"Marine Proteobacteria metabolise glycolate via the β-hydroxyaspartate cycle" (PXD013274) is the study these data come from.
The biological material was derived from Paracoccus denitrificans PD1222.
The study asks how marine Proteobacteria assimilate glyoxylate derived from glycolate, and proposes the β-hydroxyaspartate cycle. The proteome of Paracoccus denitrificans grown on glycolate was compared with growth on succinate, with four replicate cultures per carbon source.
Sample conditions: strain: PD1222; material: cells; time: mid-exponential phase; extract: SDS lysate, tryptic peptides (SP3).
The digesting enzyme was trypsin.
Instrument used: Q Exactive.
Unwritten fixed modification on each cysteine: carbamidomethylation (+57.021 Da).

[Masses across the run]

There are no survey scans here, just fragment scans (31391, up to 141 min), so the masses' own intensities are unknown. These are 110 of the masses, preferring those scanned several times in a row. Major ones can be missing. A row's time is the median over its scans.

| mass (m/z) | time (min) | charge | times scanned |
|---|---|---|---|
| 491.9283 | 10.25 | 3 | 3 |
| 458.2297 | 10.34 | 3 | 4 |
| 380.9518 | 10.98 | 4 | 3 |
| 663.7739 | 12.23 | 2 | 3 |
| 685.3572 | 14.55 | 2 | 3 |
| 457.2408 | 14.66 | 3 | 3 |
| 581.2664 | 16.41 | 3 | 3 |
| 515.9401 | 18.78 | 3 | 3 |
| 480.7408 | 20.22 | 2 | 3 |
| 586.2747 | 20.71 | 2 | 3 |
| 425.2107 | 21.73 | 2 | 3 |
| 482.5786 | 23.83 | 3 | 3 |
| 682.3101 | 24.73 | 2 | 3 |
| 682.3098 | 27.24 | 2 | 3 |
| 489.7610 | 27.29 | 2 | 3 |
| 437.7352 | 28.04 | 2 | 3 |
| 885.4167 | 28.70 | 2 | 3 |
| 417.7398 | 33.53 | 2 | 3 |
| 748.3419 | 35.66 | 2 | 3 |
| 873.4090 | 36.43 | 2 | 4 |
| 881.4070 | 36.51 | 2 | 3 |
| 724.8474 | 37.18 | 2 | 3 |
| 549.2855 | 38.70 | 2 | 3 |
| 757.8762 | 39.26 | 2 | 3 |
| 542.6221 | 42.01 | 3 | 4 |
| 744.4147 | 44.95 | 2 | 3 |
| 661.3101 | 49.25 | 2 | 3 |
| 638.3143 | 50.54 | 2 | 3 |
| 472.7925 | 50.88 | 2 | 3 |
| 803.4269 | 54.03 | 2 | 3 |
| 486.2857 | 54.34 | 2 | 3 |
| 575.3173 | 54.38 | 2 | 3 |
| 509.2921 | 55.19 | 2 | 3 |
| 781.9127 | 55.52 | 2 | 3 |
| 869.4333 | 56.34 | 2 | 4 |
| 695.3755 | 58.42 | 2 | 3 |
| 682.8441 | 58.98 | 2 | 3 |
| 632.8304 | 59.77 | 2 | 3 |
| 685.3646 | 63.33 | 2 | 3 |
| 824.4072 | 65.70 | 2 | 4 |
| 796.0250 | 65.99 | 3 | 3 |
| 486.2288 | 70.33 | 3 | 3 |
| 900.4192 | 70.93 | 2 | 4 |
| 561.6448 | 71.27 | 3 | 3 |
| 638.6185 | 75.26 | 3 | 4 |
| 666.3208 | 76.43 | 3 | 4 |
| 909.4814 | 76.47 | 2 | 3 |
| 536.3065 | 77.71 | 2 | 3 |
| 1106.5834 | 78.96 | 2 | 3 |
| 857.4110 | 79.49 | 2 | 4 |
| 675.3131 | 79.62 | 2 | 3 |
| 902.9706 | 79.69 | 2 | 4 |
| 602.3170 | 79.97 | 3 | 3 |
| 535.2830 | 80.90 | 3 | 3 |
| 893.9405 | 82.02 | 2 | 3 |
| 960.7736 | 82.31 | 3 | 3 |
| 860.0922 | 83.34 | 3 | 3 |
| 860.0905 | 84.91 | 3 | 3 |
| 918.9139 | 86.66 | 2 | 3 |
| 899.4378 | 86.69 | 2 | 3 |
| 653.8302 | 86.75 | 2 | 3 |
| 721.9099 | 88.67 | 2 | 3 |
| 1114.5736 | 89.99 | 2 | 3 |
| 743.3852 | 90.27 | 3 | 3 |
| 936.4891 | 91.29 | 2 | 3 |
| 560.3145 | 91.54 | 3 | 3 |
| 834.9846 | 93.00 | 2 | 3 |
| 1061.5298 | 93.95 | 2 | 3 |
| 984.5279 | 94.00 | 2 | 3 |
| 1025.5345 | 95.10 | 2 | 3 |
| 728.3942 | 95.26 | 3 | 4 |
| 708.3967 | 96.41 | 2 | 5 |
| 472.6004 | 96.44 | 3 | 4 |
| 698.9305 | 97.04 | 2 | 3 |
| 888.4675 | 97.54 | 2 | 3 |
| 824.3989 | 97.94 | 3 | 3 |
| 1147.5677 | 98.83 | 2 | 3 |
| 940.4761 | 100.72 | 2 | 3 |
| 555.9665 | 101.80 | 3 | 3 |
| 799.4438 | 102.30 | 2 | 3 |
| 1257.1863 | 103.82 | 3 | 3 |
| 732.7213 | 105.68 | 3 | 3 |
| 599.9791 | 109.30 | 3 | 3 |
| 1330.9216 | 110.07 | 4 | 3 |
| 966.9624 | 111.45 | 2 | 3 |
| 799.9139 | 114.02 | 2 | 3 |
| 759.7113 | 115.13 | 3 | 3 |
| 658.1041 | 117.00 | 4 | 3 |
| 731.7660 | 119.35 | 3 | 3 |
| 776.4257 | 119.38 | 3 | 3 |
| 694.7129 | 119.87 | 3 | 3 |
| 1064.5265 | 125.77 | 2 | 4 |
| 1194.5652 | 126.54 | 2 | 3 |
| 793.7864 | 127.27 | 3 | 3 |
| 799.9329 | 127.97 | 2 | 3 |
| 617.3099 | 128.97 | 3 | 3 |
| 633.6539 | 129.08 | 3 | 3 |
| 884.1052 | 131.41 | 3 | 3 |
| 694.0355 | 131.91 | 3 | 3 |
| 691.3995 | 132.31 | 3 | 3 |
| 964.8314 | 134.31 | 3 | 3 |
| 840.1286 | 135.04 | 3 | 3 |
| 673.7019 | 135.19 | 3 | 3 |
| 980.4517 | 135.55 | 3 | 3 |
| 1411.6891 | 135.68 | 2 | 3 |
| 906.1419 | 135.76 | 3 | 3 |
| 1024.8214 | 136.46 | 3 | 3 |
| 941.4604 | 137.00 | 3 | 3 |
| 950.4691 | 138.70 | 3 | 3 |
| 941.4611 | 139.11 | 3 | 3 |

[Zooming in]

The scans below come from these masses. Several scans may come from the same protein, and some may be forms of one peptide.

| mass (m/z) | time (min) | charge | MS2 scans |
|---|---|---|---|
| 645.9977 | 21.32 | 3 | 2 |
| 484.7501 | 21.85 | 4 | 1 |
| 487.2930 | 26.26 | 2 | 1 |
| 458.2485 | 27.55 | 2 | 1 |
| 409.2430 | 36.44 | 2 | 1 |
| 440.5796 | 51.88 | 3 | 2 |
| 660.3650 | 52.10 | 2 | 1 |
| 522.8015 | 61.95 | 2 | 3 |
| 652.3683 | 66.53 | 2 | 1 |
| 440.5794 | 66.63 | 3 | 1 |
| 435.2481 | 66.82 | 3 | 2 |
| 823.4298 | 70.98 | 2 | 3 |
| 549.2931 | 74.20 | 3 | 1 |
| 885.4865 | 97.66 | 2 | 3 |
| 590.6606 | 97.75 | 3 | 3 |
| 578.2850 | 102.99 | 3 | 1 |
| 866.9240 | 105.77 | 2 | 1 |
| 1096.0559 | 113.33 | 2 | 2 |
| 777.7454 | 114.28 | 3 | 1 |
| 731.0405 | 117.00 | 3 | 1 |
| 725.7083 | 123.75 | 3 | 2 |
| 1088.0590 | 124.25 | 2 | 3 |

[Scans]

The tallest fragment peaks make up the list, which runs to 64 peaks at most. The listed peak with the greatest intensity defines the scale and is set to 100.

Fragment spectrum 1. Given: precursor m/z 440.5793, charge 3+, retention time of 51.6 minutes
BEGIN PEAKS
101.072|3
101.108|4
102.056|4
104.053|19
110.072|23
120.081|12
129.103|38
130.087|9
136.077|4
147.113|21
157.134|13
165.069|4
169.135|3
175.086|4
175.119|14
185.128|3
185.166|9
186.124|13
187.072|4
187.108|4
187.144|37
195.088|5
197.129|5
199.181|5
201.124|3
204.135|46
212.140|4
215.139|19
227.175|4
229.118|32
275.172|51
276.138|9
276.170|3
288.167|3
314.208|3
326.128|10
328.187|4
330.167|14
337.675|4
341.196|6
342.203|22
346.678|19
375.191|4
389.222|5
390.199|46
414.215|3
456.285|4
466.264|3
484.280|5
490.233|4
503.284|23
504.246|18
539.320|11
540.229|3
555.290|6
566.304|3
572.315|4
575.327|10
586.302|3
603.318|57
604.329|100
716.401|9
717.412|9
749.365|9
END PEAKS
Annotated peaks: 147.113 [y1]; 204.135 [y2]; 275.172 [y3]; 390.199 [y4]; 503.284 [y5]; 604.329 [y6]; 717.412 [y7]; 466.264 [y9^2]; 276.138 [b2]; 389.222 [b3]; 504.246 [b4]; 603.318 [b5]; 716.401 [b6]; 129.103 [y1-H2O]; 130.087 [y1-NH3]; 186.124 [y2-H2O]; 187.108 [y2-NH3]; 212.140 [b2-CH4SO]; 539.320 [b5-CH4SO]; 575.327 [a5]; 187.072 [int. DA]; 187.144 [int. IT-CO]; 197.129 [int. IT-H2O]; 201.124 [int. LD-CO]; 215.139 [int. IT]; 229.118 [int. LD]; 314.208 [int. VIT]; 328.187 [int. LDV]; 330.167 [int. TLD]; 456.285 [int. KLDV]; 101.108 [imm. K]; 104.053 [imm. M]
Rank 1: M(+15.99)KLDVITLDAGK
Confidence in the match: very strong

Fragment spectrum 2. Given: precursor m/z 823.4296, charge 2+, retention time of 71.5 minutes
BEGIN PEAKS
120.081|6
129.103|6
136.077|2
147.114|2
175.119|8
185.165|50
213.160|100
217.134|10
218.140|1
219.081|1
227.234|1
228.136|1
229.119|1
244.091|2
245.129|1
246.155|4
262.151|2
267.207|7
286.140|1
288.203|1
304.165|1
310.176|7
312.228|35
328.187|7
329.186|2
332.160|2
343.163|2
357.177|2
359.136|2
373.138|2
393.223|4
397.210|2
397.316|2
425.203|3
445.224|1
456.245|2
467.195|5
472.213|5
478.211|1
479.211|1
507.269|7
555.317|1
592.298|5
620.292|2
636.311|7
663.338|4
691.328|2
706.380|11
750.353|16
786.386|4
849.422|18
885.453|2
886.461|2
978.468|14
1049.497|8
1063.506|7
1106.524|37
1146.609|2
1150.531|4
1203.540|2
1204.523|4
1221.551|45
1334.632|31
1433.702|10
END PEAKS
Annotated peaks: 175.119 [y1]; 246.155 [y2]; 393.223 [y3]; 507.269 [y4]; 636.311 [y5]; 750.353 [y6]; 849.422 [y7]; 978.468 [y8]; 1049.497 [y9]; 1106.524 [y10]; 1221.551 [y11]; 1334.632 [y12]; 1433.702 [y13]; 213.160 [b2]; 312.228 [b3]; 1203.540 [y11-H2O]; 1204.523 [y11-NH3]; 185.165 [a2]; 229.119 [int. ID]; 244.091 [int. NE]; 286.140 [int. IDG]; 328.187 [int. VID]; 343.163 [int. EVN]; 357.177 [int. IDGA]; 373.138 [int. DGAE]; 120.081 [imm. F]
Rank 1: VLVIDGAEVNENFAR
Confidence in the match: very strong

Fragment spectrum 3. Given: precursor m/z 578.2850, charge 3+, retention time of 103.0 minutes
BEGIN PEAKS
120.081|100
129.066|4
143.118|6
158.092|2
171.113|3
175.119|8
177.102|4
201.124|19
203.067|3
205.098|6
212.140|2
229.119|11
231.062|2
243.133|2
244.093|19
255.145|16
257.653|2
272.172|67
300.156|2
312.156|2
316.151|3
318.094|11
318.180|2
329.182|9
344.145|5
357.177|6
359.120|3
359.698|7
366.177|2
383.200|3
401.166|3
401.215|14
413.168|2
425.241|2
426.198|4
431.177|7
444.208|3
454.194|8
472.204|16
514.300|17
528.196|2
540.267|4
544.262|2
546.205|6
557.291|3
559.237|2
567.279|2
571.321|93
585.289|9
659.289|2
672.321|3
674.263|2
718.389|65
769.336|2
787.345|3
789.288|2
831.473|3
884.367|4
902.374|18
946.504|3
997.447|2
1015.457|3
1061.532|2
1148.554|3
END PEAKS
Annotated peaks: 175.119 [y1]; 272.172 [y2]; 401.215 [y3]; 514.300 [y4]; 257.653 [y4^2]; 571.321 [y5]; 718.389 [y6]; 359.698 [y6^2]; 831.473 [y7]; 946.504 [y8]; 1061.532 [y9]; 1148.554 [y10]; 129.066 [b2]; 244.093 [b3]; 357.177 [b4]; 472.204 [b5]; 585.289 [b6]; 672.321 [b7]; 787.345 [b8]; 902.374 [b9]; 1015.457 [b10]; 158.092 [y1-NH3]; 255.145 [y2-NH3]; 383.200 [y3-H2O]; 454.194 [b5-H2O]; 567.279 [b6-H2O]; 769.336 [b8-H2O]; 884.367 [b9-H2O]; 997.447 [b10-H2O]; 329.182 [a4]; 444.208 [a5]; 557.291 [a6]; 143.118 [int. GL-CO]; 171.113 [int. GL]; 177.102 [int. FG-CO]; 201.124 [int. LS]; 203.067 [int. SD]; 205.098 [int. FG]; 229.119 [int. DI]; 231.062 [int. DD]; 243.133 [int. LE]; 300.156 [int. GLE]; 316.151 [int. DLS]; 318.094 [int. SDD]; 318.180 [int. IFG]; 344.145 [int. DID]; 401.166 [int. GDID]; 431.177 [int. DLSD]; 120.081 [imm. F]
Rank 1: AGDIDLSDDIFGLEPR
Confidence in the match: very strong

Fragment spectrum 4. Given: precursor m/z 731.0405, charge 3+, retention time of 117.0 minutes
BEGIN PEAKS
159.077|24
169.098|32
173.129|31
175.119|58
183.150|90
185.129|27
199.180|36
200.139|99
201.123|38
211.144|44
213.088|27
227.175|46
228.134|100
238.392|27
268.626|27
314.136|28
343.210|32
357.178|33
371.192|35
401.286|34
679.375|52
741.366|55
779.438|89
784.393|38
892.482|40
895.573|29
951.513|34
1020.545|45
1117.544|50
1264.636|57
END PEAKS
Annotated peaks: 175.119 [y1]; 401.286 [y3]; 679.375 [y5]; 892.482 [y7]; 1020.545 [y9]; 228.134 [b2]; 357.178 [b3]; 200.139 [a2]; 371.192 [int. GVDV]
Rank 1: NLEGVDVLPSM(+15.99)GANVYDILR
Confidence in the match: strong

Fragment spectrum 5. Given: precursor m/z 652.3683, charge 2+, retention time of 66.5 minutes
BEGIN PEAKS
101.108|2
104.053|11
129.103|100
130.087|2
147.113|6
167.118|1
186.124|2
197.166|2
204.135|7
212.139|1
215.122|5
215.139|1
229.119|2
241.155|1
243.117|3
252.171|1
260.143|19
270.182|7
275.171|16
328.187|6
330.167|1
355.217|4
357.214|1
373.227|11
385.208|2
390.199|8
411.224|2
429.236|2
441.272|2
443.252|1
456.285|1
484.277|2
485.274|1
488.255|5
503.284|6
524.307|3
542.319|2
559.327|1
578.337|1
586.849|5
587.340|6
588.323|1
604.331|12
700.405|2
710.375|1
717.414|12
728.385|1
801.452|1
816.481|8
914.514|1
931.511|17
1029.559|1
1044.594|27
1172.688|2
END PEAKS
Relative to scan 1, the neutral mass is about 15.99 Da lighter. Shared peaks include that scan's y1, y2, y3, y4, y5, y6 and y7. Shifted by that mass: that scan's b2 to 260.143, b3 to 373.227, b4 to 488.255, b6 to 700.405.
Annotated peaks: 147.113 [y1]; 204.135 [y2]; 275.171 [y3]; 390.199 [y4]; 503.284 [y5]; 604.331 [y6]; 717.414 [y7]; 816.481 [y8]; 931.511 [y9]; 1044.594 [y10]; 1172.688 [y11]; 586.849 [y11^2]; 260.143 [b2]; 373.227 [b3]; 488.255 [b4]; 700.405 [b6]; 801.452 [b7]; 1029.559 [b9]; 129.103 [y1-H2O]; 130.087 [y1-NH3]; 186.124 [y2-H2O]; 485.274 [y5-H2O]; 578.337 [y11-NH3^2]; 243.117 [b2-NH3]; 355.217 [b3-H2O]; 215.139 [int. IT]; 229.119 [int. LD]; 328.187 [int. LDV]; 330.167 [int. TLD]; 357.214 [int. KLD]; 429.236 [int. DVIT]; 441.272 [int. LDVI]; 443.252 [int. ITLD]; 456.285 [int. KLDV]; 101.108 [imm. K]; 104.053 [imm. M]
Rank 1: MKLDVITLDAGK
Confidence in the match: very strong

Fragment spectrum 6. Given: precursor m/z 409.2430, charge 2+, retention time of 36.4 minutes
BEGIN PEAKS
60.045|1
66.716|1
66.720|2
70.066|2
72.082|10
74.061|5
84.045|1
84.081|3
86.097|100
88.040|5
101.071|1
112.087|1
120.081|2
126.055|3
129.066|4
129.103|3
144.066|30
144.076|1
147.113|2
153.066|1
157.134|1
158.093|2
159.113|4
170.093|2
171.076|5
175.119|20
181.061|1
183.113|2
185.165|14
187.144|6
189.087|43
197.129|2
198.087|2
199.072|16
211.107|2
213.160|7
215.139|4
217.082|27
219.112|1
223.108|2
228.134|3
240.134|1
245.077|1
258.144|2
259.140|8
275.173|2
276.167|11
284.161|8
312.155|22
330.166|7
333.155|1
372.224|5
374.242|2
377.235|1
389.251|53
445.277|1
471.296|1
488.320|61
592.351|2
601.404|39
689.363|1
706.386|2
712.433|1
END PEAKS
Annotated peaks: 175.119 [y1]; 276.167 [y2]; 389.251 [y3]; 488.320 [y4]; 601.404 [y5]; 217.082 [b2]; 330.166 [b3]; 158.093 [y1-NH3]; 259.140 [y2-NH3]; 372.224 [y3-NH3]; 471.296 [y4-NH3]; 199.072 [b2-H2O]; 312.155 [b3-H2O]; 88.040 [a1]; 189.087 [a2]; 185.165 [int. LV-CO]; 187.144 [int. TL-CO]; 197.129 [int. TL-H2O]; 213.160 [int. LV]; 215.139 [int. TL]; 72.082 [imm. V]; 74.061 [imm. T]; 86.097 [imm. L/I]; 112.087 [imm. R-NH3]
Rank 1: DTLVLTR
Confidence in the match: moderate
Other contenders: DTLVITR (very weak)

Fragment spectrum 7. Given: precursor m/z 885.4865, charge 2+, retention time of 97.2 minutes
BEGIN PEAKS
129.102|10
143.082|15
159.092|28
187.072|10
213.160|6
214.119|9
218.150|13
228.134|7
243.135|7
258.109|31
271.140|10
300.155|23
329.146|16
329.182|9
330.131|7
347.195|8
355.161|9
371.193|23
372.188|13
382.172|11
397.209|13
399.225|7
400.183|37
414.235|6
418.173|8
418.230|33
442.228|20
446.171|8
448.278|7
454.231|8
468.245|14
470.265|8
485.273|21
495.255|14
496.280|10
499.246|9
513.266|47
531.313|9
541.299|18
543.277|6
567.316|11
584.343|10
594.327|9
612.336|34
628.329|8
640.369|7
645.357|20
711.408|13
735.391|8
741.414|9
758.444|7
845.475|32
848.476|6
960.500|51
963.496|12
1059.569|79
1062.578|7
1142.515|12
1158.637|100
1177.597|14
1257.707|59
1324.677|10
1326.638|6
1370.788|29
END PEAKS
Annotated peaks: 218.150 [y2]; 347.195 [y3]; 418.230 [y4]; 531.313 [y5]; 645.357 [y6]; 758.444 [y7]; 845.475 [y8]; 960.500 [y9]; 1059.569 [y10]; 1158.637 [y11]; 1257.707 [y12]; 1370.788 [y13]; 143.082 [b2]; 214.119 [b3]; 271.140 [b4]; 400.183 [b5]; 513.266 [b6]; 612.336 [b7]; 711.408 [b8]; 129.102 [y1-H2O]; 329.182 [y3-H2O]; 628.329 [y6-NH3]; 741.414 [y7-NH3]; 382.172 [b5-H2O]; 495.255 [b6-H2O]; 594.327 [b7-H2O]; 372.188 [a5]; 485.273 [a6]; 584.343 [a7]; 187.072 [int. GE]; 213.160 [int. LV]; 228.134 [int. LN]; 243.135 [int. EL]; 258.109 [int. AGE]; 300.155 [int. GEL]; 329.146 [int. AAGE]; 371.193 [int. AGEL]; 399.225 [int. GELV]
Rank 1: AAAGELVVVDSLNIAEAK
Confidence in the match: very strong

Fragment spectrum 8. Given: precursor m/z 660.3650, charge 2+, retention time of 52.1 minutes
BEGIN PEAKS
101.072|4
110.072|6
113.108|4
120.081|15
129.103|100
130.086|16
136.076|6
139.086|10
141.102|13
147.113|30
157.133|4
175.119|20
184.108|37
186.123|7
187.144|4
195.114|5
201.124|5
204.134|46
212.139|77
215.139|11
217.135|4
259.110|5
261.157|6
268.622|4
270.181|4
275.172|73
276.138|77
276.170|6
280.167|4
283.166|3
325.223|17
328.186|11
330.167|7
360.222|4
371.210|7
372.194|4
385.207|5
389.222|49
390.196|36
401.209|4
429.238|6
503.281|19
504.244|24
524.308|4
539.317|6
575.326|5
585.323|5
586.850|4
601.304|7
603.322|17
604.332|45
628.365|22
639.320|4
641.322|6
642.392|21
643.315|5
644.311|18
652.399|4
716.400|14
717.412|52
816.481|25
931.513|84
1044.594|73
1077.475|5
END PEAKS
Same neutral mass as scan 1, at another charge and at about the same time. Recurring here: that scan's b6, y1, y2, y3, y4, y5, y6 and y7.
Annotated peaks: 147.113 [y1]; 204.134 [y2]; 275.172 [y3]; 390.196 [y4]; 503.281 [y5]; 604.332 [y6]; 717.412 [y7]; 816.481 [y8]; 931.513 [y9]; 1044.594 [y10]; 586.850 [y11^2]; 276.138 [b2]; 389.222 [b3]; 504.244 [b4]; 603.322 [b5]; 716.400 [b6]; 129.103 [y1-H2O]; 130.086 [y1-NH3]; 186.123 [y2-H2O]; 212.139 [b2-CH4SO]; 259.110 [b2-NH3]; 325.223 [b3-CH4SO]; 371.210 [b3-H2O]; 372.194 [b3-NH3]; 539.317 [b5-CH4SO]; 652.399 [b6-CH4SO]; 575.326 [a5]; 628.365 [prec-CH4SO^2]; 187.144 [int. IT-CO]; 215.139 [int. IT]; 328.186 [int. LDV]; 330.167 [int. TLD]; 429.238 [int. DVIT]
Rank 1: M(+15.99)KLDVITLDAGK
Confidence in the match: very strong

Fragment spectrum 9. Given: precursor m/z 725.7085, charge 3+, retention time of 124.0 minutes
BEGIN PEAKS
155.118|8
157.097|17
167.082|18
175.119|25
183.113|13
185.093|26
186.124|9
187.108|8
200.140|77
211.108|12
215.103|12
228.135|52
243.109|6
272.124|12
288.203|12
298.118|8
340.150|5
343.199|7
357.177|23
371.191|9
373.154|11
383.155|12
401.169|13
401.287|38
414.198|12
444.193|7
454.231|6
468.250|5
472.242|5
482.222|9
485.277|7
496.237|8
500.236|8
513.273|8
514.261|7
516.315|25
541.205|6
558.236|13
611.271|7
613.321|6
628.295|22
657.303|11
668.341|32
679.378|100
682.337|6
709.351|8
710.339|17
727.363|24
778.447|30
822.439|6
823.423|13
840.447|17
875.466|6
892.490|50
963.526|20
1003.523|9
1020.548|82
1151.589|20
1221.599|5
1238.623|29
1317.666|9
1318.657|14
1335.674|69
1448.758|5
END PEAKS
Relative to scan 4, this peptide measures about 16.00 Da lighter. Recurring here: scan 4's b2, b3, y1, y3, y5, y7 and y9.
Annotated peaks: 175.119 [y1]; 288.203 [y2]; 401.287 [y3]; 516.315 [y4]; 679.378 [y5]; 778.447 [y6]; 892.490 [y7]; 963.526 [y8]; 1020.548 [y9]; 1151.589 [y10]; 1238.623 [y11]; 1335.674 [y12]; 668.341 [y12^2]; 1448.758 [y13]; 228.135 [b2]; 357.177 [b3]; 414.198 [b4]; 513.273 [b5]; 628.295 [b6]; 727.363 [b7]; 840.447 [b8]; 875.466 [y7-NH3]; 1003.523 [y9-NH3]; 1221.599 [y11-NH3]; 1317.666 [y12-H2O]; 1318.657 [y12-NH3]; 211.108 [b2-NH3]; 340.150 [b3-NH3]; 496.237 [b5-NH3]; 611.271 [b6-NH3]; 709.351 [b7-H2O]; 710.339 [b7-NH3]; 822.439 [b8-H2O]; 823.423 [b8-NH3]; 200.140 [a2]; 157.097 [int. GV]; 167.082 [int. PS-H2O]; 185.093 [int. PS]; 187.108 [int. VD-CO]; 215.103 [int. VD]; 243.109 [int. GAN]; 272.124 [int. GVD]; 371.191 [int. GVDV]; 373.154 [int. PSMG]; 401.169 [int. EGVD]; 444.193 [int. PSMGA]; 558.236 [int. PSMGAN]
Rank 1: NLEGVDVLPSMGANVYDILR
Confidence in the match: very strong

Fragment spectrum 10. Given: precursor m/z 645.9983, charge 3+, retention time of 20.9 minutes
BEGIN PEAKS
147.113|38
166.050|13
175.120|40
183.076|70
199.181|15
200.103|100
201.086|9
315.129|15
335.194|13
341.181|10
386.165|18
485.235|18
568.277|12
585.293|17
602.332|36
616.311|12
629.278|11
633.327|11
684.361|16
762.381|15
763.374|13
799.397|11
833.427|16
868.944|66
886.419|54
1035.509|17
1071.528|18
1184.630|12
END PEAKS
Annotated peaks: 147.113 [y1]; 335.194 [y3]; 585.293 [y5]; 684.361 [y6]; 799.397 [y7]; 886.419 [y8]; 1071.528 [y10]; 1184.630 [y11]; 833.427 [y16^2]; 868.944 [y17^2]; 200.103 [b2]; 183.076 [b2-NH3]
Rank 1: AQAGTHSVLGKSDVSYSTK
Confidence in the match: very strong

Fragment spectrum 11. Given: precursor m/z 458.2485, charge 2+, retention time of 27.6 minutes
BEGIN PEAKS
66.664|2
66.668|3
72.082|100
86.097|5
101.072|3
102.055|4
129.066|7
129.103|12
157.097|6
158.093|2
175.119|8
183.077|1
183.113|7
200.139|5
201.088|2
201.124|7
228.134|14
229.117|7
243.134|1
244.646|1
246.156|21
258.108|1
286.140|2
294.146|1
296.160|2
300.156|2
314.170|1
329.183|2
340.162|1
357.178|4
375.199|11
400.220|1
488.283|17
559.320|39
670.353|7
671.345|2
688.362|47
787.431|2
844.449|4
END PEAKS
Annotated peaks: 175.119 [y1]; 246.156 [y2]; 375.199 [y3]; 488.283 [y4]; 244.646 [y4^2]; 559.320 [y5]; 688.362 [y6]; 787.431 [y7]; 844.449 [y8]; 129.066 [b2]; 228.134 [b3]; 357.178 [b4]; 158.093 [y1-NH3]; 101.072 [a2]; 200.139 [a3]; 329.183 [a4]; 129.103 [int. GV-CO]; 157.097 [int. GV]; 183.077 [int. EA-H2O]; 201.088 [int. EA]; 201.124 [int. VE-CO]; 229.117 [int. VE]; 243.134 [int. LE]; 286.140 [int. GVE]; 296.160 [int. EAL-H2O]; 300.156 [int. VEA]; 314.170 [int. EAL]; 72.082 [imm. V]; 86.097 [imm. L/I]; 102.055 [imm. E]
Rank 1: AGVEALEAR
Confidence in the match: very strong

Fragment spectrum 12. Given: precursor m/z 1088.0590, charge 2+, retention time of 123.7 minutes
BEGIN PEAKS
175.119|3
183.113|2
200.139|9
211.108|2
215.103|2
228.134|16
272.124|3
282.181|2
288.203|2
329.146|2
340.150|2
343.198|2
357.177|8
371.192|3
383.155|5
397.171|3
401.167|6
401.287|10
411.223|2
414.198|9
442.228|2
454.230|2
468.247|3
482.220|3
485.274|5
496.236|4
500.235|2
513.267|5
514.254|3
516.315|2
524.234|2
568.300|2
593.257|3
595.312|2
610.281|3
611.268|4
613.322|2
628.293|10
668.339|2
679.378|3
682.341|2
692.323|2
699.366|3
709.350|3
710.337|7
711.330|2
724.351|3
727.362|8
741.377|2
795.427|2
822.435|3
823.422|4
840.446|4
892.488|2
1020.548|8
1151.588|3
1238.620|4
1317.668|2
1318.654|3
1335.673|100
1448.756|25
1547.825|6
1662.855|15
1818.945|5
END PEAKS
Same neutral mass as scan 9, in a different charge state and at about the same time. The peaks in common include scan 9's y5, y7, y9, y10, y11, y12, y12^2 and y13.
Annotated peaks: 175.119 [y1]; 288.203 [y2]; 401.287 [y3]; 516.315 [y4]; 679.378 [y5]; 892.488 [y7]; 1020.548 [y9]; 1151.588 [y10]; 1238.620 [y11]; 1335.673 [y12]; 668.339 [y12^2]; 1448.756 [y13]; 1547.825 [y14]; 1662.855 [y15]; 1818.945 [y17]; 228.134 [b2]; 357.177 [b3]; 414.198 [b4]; 513.267 [b5]; 628.293 [b6]; 727.362 [b7]; 840.446 [b8]; 1317.668 [y12-H2O]; 1318.654 [y12-NH3]; 211.108 [b2-NH3]; 340.150 [b3-NH3]; 397.171 [b4-NH3]; 496.236 [b5-NH3]; 610.281 [b6-H2O]; 611.268 [b6-NH3]; 709.350 [b7-H2O]; 710.337 [b7-NH3]; 822.435 [b8-H2O]; 823.422 [b8-NH3]; 200.139 [a2]; 485.274 [a5]; 699.366 [a7]; 215.103 [int. VD]; 272.124 [int. GVD]; 371.192 [int. GVDV]; 401.167 [int. EGVD]
Rank 1: NLEGVDVLPSMGANVYDILR
Confidence in the match: very strong

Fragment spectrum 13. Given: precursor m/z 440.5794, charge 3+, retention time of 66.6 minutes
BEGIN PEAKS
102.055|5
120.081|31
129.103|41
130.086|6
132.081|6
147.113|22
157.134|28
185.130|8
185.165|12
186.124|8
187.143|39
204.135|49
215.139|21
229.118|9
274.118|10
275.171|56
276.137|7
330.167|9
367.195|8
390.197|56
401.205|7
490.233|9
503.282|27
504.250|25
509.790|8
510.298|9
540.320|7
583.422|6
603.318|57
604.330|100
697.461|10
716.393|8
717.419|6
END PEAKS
The same precursor as scan 1, but 15 min later. Shared peaks include that scan's b5, y1, y2, y3, y4, y5, y6 and y7.
Annotated peaks: 147.113 [y1]; 204.135 [y2]; 275.171 [y3]; 390.197 [y4]; 503.282 [y5]; 604.330 [y6]; 717.419 [y7]; 276.137 [b2]; 504.250 [b4]; 603.318 [b5]; 129.103 [y1-H2O]; 130.086 [y1-NH3]; 186.124 [y2-H2O]; 187.143 [int. IT-CO]; 215.139 [int. IT]; 229.118 [int. LD]; 330.167 [int. TLD]; 401.205 [int. TLDA]
Rank 1: M(+15.99)KLDVITLDAGK
Confidence in the match: very strong

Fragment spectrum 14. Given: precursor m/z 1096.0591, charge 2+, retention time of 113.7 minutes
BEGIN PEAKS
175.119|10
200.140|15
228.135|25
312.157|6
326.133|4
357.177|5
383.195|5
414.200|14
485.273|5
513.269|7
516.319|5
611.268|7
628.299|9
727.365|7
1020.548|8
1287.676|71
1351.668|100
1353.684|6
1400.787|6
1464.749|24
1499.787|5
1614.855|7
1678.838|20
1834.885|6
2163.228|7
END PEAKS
The same neutral mass as scan 4, at another charge, but 3 min earlier. Recurring here: that scan's b2, b3, y1 and y9.
Annotated peaks: 175.119 [y1]; 516.319 [y4]; 1020.548 [y9]; 1351.668 [y12]; 1464.749 [y13]; 1678.838 [y15]; 228.135 [b2]; 357.177 [b3]; 414.200 [b4]; 513.269 [b5]; 628.299 [b6]; 727.365 [b7]; 1287.676 [y12-CH4SO]; 1614.855 [y15-CH4SO]; 611.268 [b6-NH3]; 200.140 [a2]; 485.273 [a5]
Rank 1: NLEGVDVLPSM(+15.99)GANVYDILR
Confidence in the match: very strong

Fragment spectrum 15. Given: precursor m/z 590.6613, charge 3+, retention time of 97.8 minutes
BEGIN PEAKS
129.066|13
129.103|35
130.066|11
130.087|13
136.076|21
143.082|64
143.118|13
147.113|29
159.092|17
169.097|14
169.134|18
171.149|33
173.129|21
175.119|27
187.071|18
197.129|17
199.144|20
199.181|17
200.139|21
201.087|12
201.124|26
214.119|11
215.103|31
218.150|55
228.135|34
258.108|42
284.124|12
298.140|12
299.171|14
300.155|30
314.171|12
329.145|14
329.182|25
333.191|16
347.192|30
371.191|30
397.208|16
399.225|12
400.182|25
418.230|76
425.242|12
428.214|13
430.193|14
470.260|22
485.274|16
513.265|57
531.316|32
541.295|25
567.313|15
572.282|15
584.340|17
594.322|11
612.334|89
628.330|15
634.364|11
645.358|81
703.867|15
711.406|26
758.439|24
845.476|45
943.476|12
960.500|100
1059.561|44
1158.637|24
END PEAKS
The same neutral mass as scan 7, in a different charge state. Shared peaks include scan 7's y4, y5, y6, y7, y8, y9, y10 and y11.
Annotated peaks: 147.113 [y1]; 218.150 [y2]; 347.192 [y3]; 418.230 [y4]; 531.316 [y5]; 645.358 [y6]; 758.439 [y7]; 845.476 [y8]; 960.500 [y9]; 1059.561 [y10]; 1158.637 [y11]; 143.082 [b2]; 214.119 [b3]; 400.182 [b5]; 513.265 [b6]; 612.334 [b7]; 711.406 [b8]; 129.103 [y1-H2O]; 130.087 [y1-NH3]; 200.139 [y2-H2O]; 201.124 [y2-NH3]; 329.182 [y3-H2O]; 628.330 [y6-NH3]; 943.476 [y9-NH3]; 594.322 [b7-H2O]; 485.274 [a6]; 584.340 [a7]; 129.066 [int. AG]; 171.149 [int. VV-CO]; 187.071 [int. GE]; 199.144 [int. VV]; 201.087 [int. AE]; 215.103 [int. VD]; 228.135 [int. LN]; 258.108 [int. AGE]; 299.171 [int. NIA]; 300.155 [int. GEL]; 314.171 [int. VVD]; 329.145 [int. AAGE]; 371.191 [int. AGEL]; 399.225 [int. GELV]; 428.214 [int. NIAE]; 430.193 [int. DSLN]
Rank 1: AAAGELVVVDSLNIAEAK
Confidence in the match: very strong

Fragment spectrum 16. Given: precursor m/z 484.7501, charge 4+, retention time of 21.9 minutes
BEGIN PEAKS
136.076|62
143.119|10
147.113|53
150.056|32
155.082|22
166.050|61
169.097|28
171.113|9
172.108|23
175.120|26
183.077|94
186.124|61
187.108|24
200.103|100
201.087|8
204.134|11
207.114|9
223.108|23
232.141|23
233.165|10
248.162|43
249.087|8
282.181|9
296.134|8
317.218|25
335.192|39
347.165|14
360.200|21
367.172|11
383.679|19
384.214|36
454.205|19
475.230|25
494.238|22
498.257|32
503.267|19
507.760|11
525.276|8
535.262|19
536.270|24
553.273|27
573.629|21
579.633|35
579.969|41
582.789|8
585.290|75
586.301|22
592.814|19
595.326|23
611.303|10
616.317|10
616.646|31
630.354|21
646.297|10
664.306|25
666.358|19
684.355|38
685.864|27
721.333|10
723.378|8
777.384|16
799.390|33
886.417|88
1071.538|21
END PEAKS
The same neutral mass as scan 10, in a different charge state. Shared peaks include that scan's b2, y1, y3, y5, y6, y7, y8 and y10.
Annotated peaks: 147.113 [y1]; 248.162 [y2]; 335.192 [y3]; 498.257 [y4]; 585.290 [y5]; 684.355 [y6]; 799.390 [y7]; 886.417 [y8]; 507.760 [y9^2]; 1071.538 [y10]; 536.270 [y10^2]; 592.814 [y11^2]; 685.864 [y13^2]; 503.267 [y14^3]; 579.633 [y17^3]; 200.103 [b2]; 183.077 [b2-NH3]; 172.108 [a2]; 143.119 [int. LG-CO]; 169.097 [int. SV-H2O]; 171.113 [int. LG]; 186.124 [int. GK]; 187.108 [int. SV]; 296.134 [int. GTH]; 367.172 [int. AGTH]; 136.076 [imm. Y]; 579.969 [y17^3+i]
Rank 1: AQAGTHSVLGKSDVSYSTK
Confidence in the match: very strong

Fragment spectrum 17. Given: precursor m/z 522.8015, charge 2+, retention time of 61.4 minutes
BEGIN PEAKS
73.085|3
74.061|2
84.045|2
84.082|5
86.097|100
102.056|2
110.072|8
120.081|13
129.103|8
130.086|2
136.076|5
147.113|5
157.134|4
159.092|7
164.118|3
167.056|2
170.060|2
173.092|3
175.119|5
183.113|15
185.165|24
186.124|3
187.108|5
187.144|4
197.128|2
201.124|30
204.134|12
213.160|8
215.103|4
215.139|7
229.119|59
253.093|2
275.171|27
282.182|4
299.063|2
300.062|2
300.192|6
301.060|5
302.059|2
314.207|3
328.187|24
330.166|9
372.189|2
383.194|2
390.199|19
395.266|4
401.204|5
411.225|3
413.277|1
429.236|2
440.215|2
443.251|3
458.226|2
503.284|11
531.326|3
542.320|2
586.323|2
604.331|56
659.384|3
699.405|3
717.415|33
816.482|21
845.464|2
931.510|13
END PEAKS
Relative to scan 5, this peptide measures about 259.13 Da lighter. Recurring here: scan 5's y2, y3, y4, y5, y6, y7, y8 and y9. Shifted by that mass: scan 5's b4 to 229.119 (b2 here), b7 to 542.320 (b5 here).
Annotated peaks: 147.113 [y1]; 204.134 [y2]; 275.171 [y3]; 390.199 [y4]; 503.284 [y5]; 604.331 [y6]; 717.415 [y7]; 816.482 [y8]; 931.510 [y9]; 229.119 [b2]; 328.187 [b3]; 542.320 [b5]; 129.103 [y1-H2O]; 130.086 [y1-NH3]; 186.124 [y2-H2O]; 187.108 [y2-NH3]; 372.189 [y4-H2O]; 586.323 [y6-H2O]; 699.405 [y7-H2O]; 201.124 [a2]; 300.192 [a3]; 185.165 [int. VI-CO]; 187.144 [int. IT-CO]; 197.128 [int. IT-H2O]; 213.160 [int. VI]; 215.103 [int. DV]; 215.139 [int. IT]; 314.207 [int. VIT]; 330.166 [int. TLD]; 401.204 [int. TLDA]; 429.236 [int. DVIT]; 443.251 [int. ITLD]; 74.061 [imm. T]; 84.082 [imm. K-NH3]; 86.097 [imm. L/I]
Rank 1: LDVITLDAGK
Confidence in the match: very strong

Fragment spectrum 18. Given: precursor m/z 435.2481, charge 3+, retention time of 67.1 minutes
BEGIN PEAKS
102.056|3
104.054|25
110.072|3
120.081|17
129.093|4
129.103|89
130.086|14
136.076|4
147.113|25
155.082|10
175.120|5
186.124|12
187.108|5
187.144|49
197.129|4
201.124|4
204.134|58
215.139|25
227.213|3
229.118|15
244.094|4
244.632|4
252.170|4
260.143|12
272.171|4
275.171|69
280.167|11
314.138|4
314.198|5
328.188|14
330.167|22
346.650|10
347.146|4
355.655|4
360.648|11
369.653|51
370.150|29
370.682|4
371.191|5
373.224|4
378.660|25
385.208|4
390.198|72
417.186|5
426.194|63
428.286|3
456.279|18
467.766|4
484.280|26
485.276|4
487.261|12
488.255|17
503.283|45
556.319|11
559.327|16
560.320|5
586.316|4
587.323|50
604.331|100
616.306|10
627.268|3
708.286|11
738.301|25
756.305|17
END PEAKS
The same neutral mass as scan 5, at another charge. Recurring here: scan 5's b3, b4, y1, y2, y3, y4, y5 and y6.
Annotated peaks: 147.113 [y1]; 204.134 [y2]; 275.171 [y3]; 390.198 [y4]; 503.283 [y5]; 604.331 [y6]; 260.143 [b2]; 373.224 [b3]; 488.255 [b4]; 244.632 [b4^2]; 587.323 [b5]; 129.103 [y1-H2O]; 130.086 [y1-NH3]; 186.124 [y2-H2O]; 187.108 [y2-NH3]; 485.276 [y5-H2O]; 586.316 [y6-H2O]; 559.327 [a5]; 187.144 [int. IT-CO]; 197.129 [int. IT-H2O]; 201.124 [int. LD-CO]; 215.139 [int. IT]; 229.118 [int. LD]; 244.094 [int. DAG]; 328.188 [int. LDV]; 330.167 [int. TLD]; 456.279 [int. KLDV]; 104.054 [imm. M]
Rank 1: MKLDVITLDAGK
Confidence in the match: very strong

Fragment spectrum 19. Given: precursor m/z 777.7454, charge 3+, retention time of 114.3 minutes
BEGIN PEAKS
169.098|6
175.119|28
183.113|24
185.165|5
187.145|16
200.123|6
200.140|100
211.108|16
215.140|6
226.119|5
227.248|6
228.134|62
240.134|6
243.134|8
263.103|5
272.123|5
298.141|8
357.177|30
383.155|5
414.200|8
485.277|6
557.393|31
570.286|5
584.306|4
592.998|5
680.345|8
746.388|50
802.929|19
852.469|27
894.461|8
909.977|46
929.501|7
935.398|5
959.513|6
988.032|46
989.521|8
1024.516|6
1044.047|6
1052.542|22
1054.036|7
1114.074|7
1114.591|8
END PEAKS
Compared with scan 9, this peptide measures about 156.11 Da heavier. Recurring here: that scan's b2, b3, b4 and y1. Shifted by that mass, divided by the ion's charge: scan 9's y3 to 557.393 (y4 here), y12^2 to 746.388 (y13^2 here).
Annotated peaks: 175.119 [y1]; 557.393 [y4]; 746.388 [y13^2]; 802.929 [y14^2]; 852.469 [y15^2]; 909.977 [y16^2]; 959.513 [y17^2]; 988.032 [y18^2]; 1052.542 [y19^2]; 228.134 [b2]; 357.177 [b3]; 414.200 [b4]; 1024.516 [b10]; 1044.047 [y19-NH3^2]; 211.108 [b2-NH3]; 200.140 [a2]; 215.140 [int. LE-CO]; 243.134 [int. LE]; 272.123 [int. GVD]
Rank 1: NLEGVDVLPSMGANVYDILRR
Confidence in the match: very strong

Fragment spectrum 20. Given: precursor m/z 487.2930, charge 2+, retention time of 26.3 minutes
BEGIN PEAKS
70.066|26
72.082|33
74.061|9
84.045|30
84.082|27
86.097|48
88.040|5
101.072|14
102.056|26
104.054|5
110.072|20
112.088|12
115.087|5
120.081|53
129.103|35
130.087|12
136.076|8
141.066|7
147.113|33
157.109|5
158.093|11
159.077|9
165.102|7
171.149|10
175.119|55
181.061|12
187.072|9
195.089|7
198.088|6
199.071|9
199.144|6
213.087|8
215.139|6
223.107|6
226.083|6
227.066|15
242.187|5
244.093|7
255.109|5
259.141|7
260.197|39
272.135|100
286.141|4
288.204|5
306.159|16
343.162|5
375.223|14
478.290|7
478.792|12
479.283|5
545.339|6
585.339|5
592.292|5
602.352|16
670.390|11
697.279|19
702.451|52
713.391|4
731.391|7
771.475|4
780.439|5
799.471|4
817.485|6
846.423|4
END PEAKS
Annotated peaks: 175.119 [y1]; 702.451 [y6]; 817.485 [y7]; 272.135 [b2]; 585.339 [b5]; 799.471 [b7]; 157.109 [y1-H2O]; 158.093 [y1-NH3]; 259.141 [y2-NH3]; 255.109 [b2-NH3]; 771.475 [a7]; 478.290 [prec-H2O^2]; 72.082 [imm. V]; 74.061 [imm. T]; 86.097 [imm. L/I]; 88.040 [imm. D]; 112.088 [imm. R-NH3]
Rank 1: RDTLVLTR
Confidence in the match: moderate
Other contenders: RDTLVITR (very weak)
Looks chimeric with: QDEGGIDLK, 2+, precursor 487.74. Ions: 147.113 [y1]; 244.093 [b2]; 260.197 [y2]; 375.223 [y3]; 602.352 [y6]; 731.391 [y7]; 846.423 [y8]

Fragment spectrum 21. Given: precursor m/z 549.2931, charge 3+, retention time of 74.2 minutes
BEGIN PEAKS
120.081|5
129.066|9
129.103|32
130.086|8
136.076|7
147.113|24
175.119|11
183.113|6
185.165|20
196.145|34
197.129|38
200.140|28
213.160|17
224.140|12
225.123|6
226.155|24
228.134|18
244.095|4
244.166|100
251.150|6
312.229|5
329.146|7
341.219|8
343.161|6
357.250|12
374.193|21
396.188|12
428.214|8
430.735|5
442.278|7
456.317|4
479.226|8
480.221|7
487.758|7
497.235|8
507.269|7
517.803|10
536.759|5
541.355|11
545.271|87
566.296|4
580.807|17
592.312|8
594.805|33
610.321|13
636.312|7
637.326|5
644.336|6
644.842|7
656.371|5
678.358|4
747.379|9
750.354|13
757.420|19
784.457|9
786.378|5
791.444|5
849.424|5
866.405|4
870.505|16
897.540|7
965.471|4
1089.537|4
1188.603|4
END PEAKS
Same neutral mass as scan 2, at another charge, but 3 min later. The peaks in common include scan 2's b2, b3, y1, y4, y5, y6 and y7.
Annotated peaks: 175.119 [y1]; 507.269 [y4]; 636.312 [y5]; 750.354 [y6]; 849.424 [y7]; 213.160 [b2]; 312.229 [b3]; 185.165 [a2]; 120.081 [imm. F]
Rank 1: VLVIDGAEVNENFAR
Confidence in the match: strong

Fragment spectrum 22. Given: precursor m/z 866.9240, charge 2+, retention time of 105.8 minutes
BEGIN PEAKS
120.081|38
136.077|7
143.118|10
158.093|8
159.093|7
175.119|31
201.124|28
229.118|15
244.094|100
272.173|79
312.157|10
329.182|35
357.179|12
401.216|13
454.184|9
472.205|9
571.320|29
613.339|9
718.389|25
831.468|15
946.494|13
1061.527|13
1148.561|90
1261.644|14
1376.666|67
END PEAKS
The same neutral mass as scan 3, at another charge, but 3 min later. Shared peaks include that scan's y2, y3, y5, y6, y7, y8, y9 and y10.
Annotated peaks: 175.119 [y1]; 272.173 [y2]; 401.216 [y3]; 571.320 [y5]; 718.389 [y6]; 831.468 [y7]; 946.494 [y8]; 1061.527 [y9]; 1148.561 [y10]; 1261.644 [y11]; 1376.666 [y12]; 244.094 [b3]; 357.179 [b4]; 472.205 [b5]; 158.093 [y1-NH3]; 329.182 [a4]; 201.124 [int. LS]; 229.118 [int. DI]; 120.081 [imm. F]
Rank 1: AGDIDLSDDIFGLEPR
Confidence in the match: very strong

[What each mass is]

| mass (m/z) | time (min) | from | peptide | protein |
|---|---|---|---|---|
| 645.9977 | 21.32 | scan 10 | AQAGTHSVLGKSDVSYSTK | rplD |
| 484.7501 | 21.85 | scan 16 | AQAGTHSVLGKSDVSYSTK | rplD |
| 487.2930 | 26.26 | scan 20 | RDTLVLTR (I or L uncertain) | rplD |
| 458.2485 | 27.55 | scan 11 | AGVEALEAR | rplD |
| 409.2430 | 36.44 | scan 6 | DTLVLTR (I or L uncertain) | rplD |
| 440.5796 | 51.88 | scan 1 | M(+15.99)KLDVITLDAGK | rplD |
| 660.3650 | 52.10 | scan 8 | M(+15.99)KLDVITLDAGK | rplD |
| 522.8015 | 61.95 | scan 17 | LDVITLDAGK | rplD |
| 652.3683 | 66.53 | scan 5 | MKLDVITLDAGK | rplD |
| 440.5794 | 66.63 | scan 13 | M(+15.99)KLDVITLDAGK | rplD |
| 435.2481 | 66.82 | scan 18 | MKLDVITLDAGK | rplD |
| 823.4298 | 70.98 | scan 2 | VLVIDGAEVNENFAR | rplD |
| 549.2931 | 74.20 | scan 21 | VLVIDGAEVNENFAR | rplD |
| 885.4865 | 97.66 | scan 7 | AAAGELVVVDSLNIAEAK | rplD |
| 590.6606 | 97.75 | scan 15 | AAAGELVVVDSLNIAEAK | rplD |
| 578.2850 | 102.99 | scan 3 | AGDIDLSDDIFGLEPR | rplD |
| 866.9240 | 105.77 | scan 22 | AGDIDLSDDIFGLEPR | rplD |
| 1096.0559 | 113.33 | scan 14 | NLEGVDVLPSM(+15.99)GANVYDILR | rplD |
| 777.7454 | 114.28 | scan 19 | NLEGVDVLPSMGANVYDILRR | rplD |
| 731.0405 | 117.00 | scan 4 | NLEGVDVLPSM(+15.99)GANVYDILR | rplD |
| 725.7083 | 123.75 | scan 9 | NLEGVDVLPSMGANVYDILR | rplD |
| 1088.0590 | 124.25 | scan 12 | NLEGVDVLPSMGANVYDILR | rplD |

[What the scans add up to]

- Scans 1, 2, 3, 4, 5, 6, 7, 8, 9, 10, 11, 12, 13, 14, 15, 16, 17, 18, 19, 20, 21 and 22: 11 peptides of Large ribosomal subunit protein uL4 (rplD, A1B028). These scans cover residues 1-28, 43-61, 117-134, 150-164 and 168-204 of its 206 residues.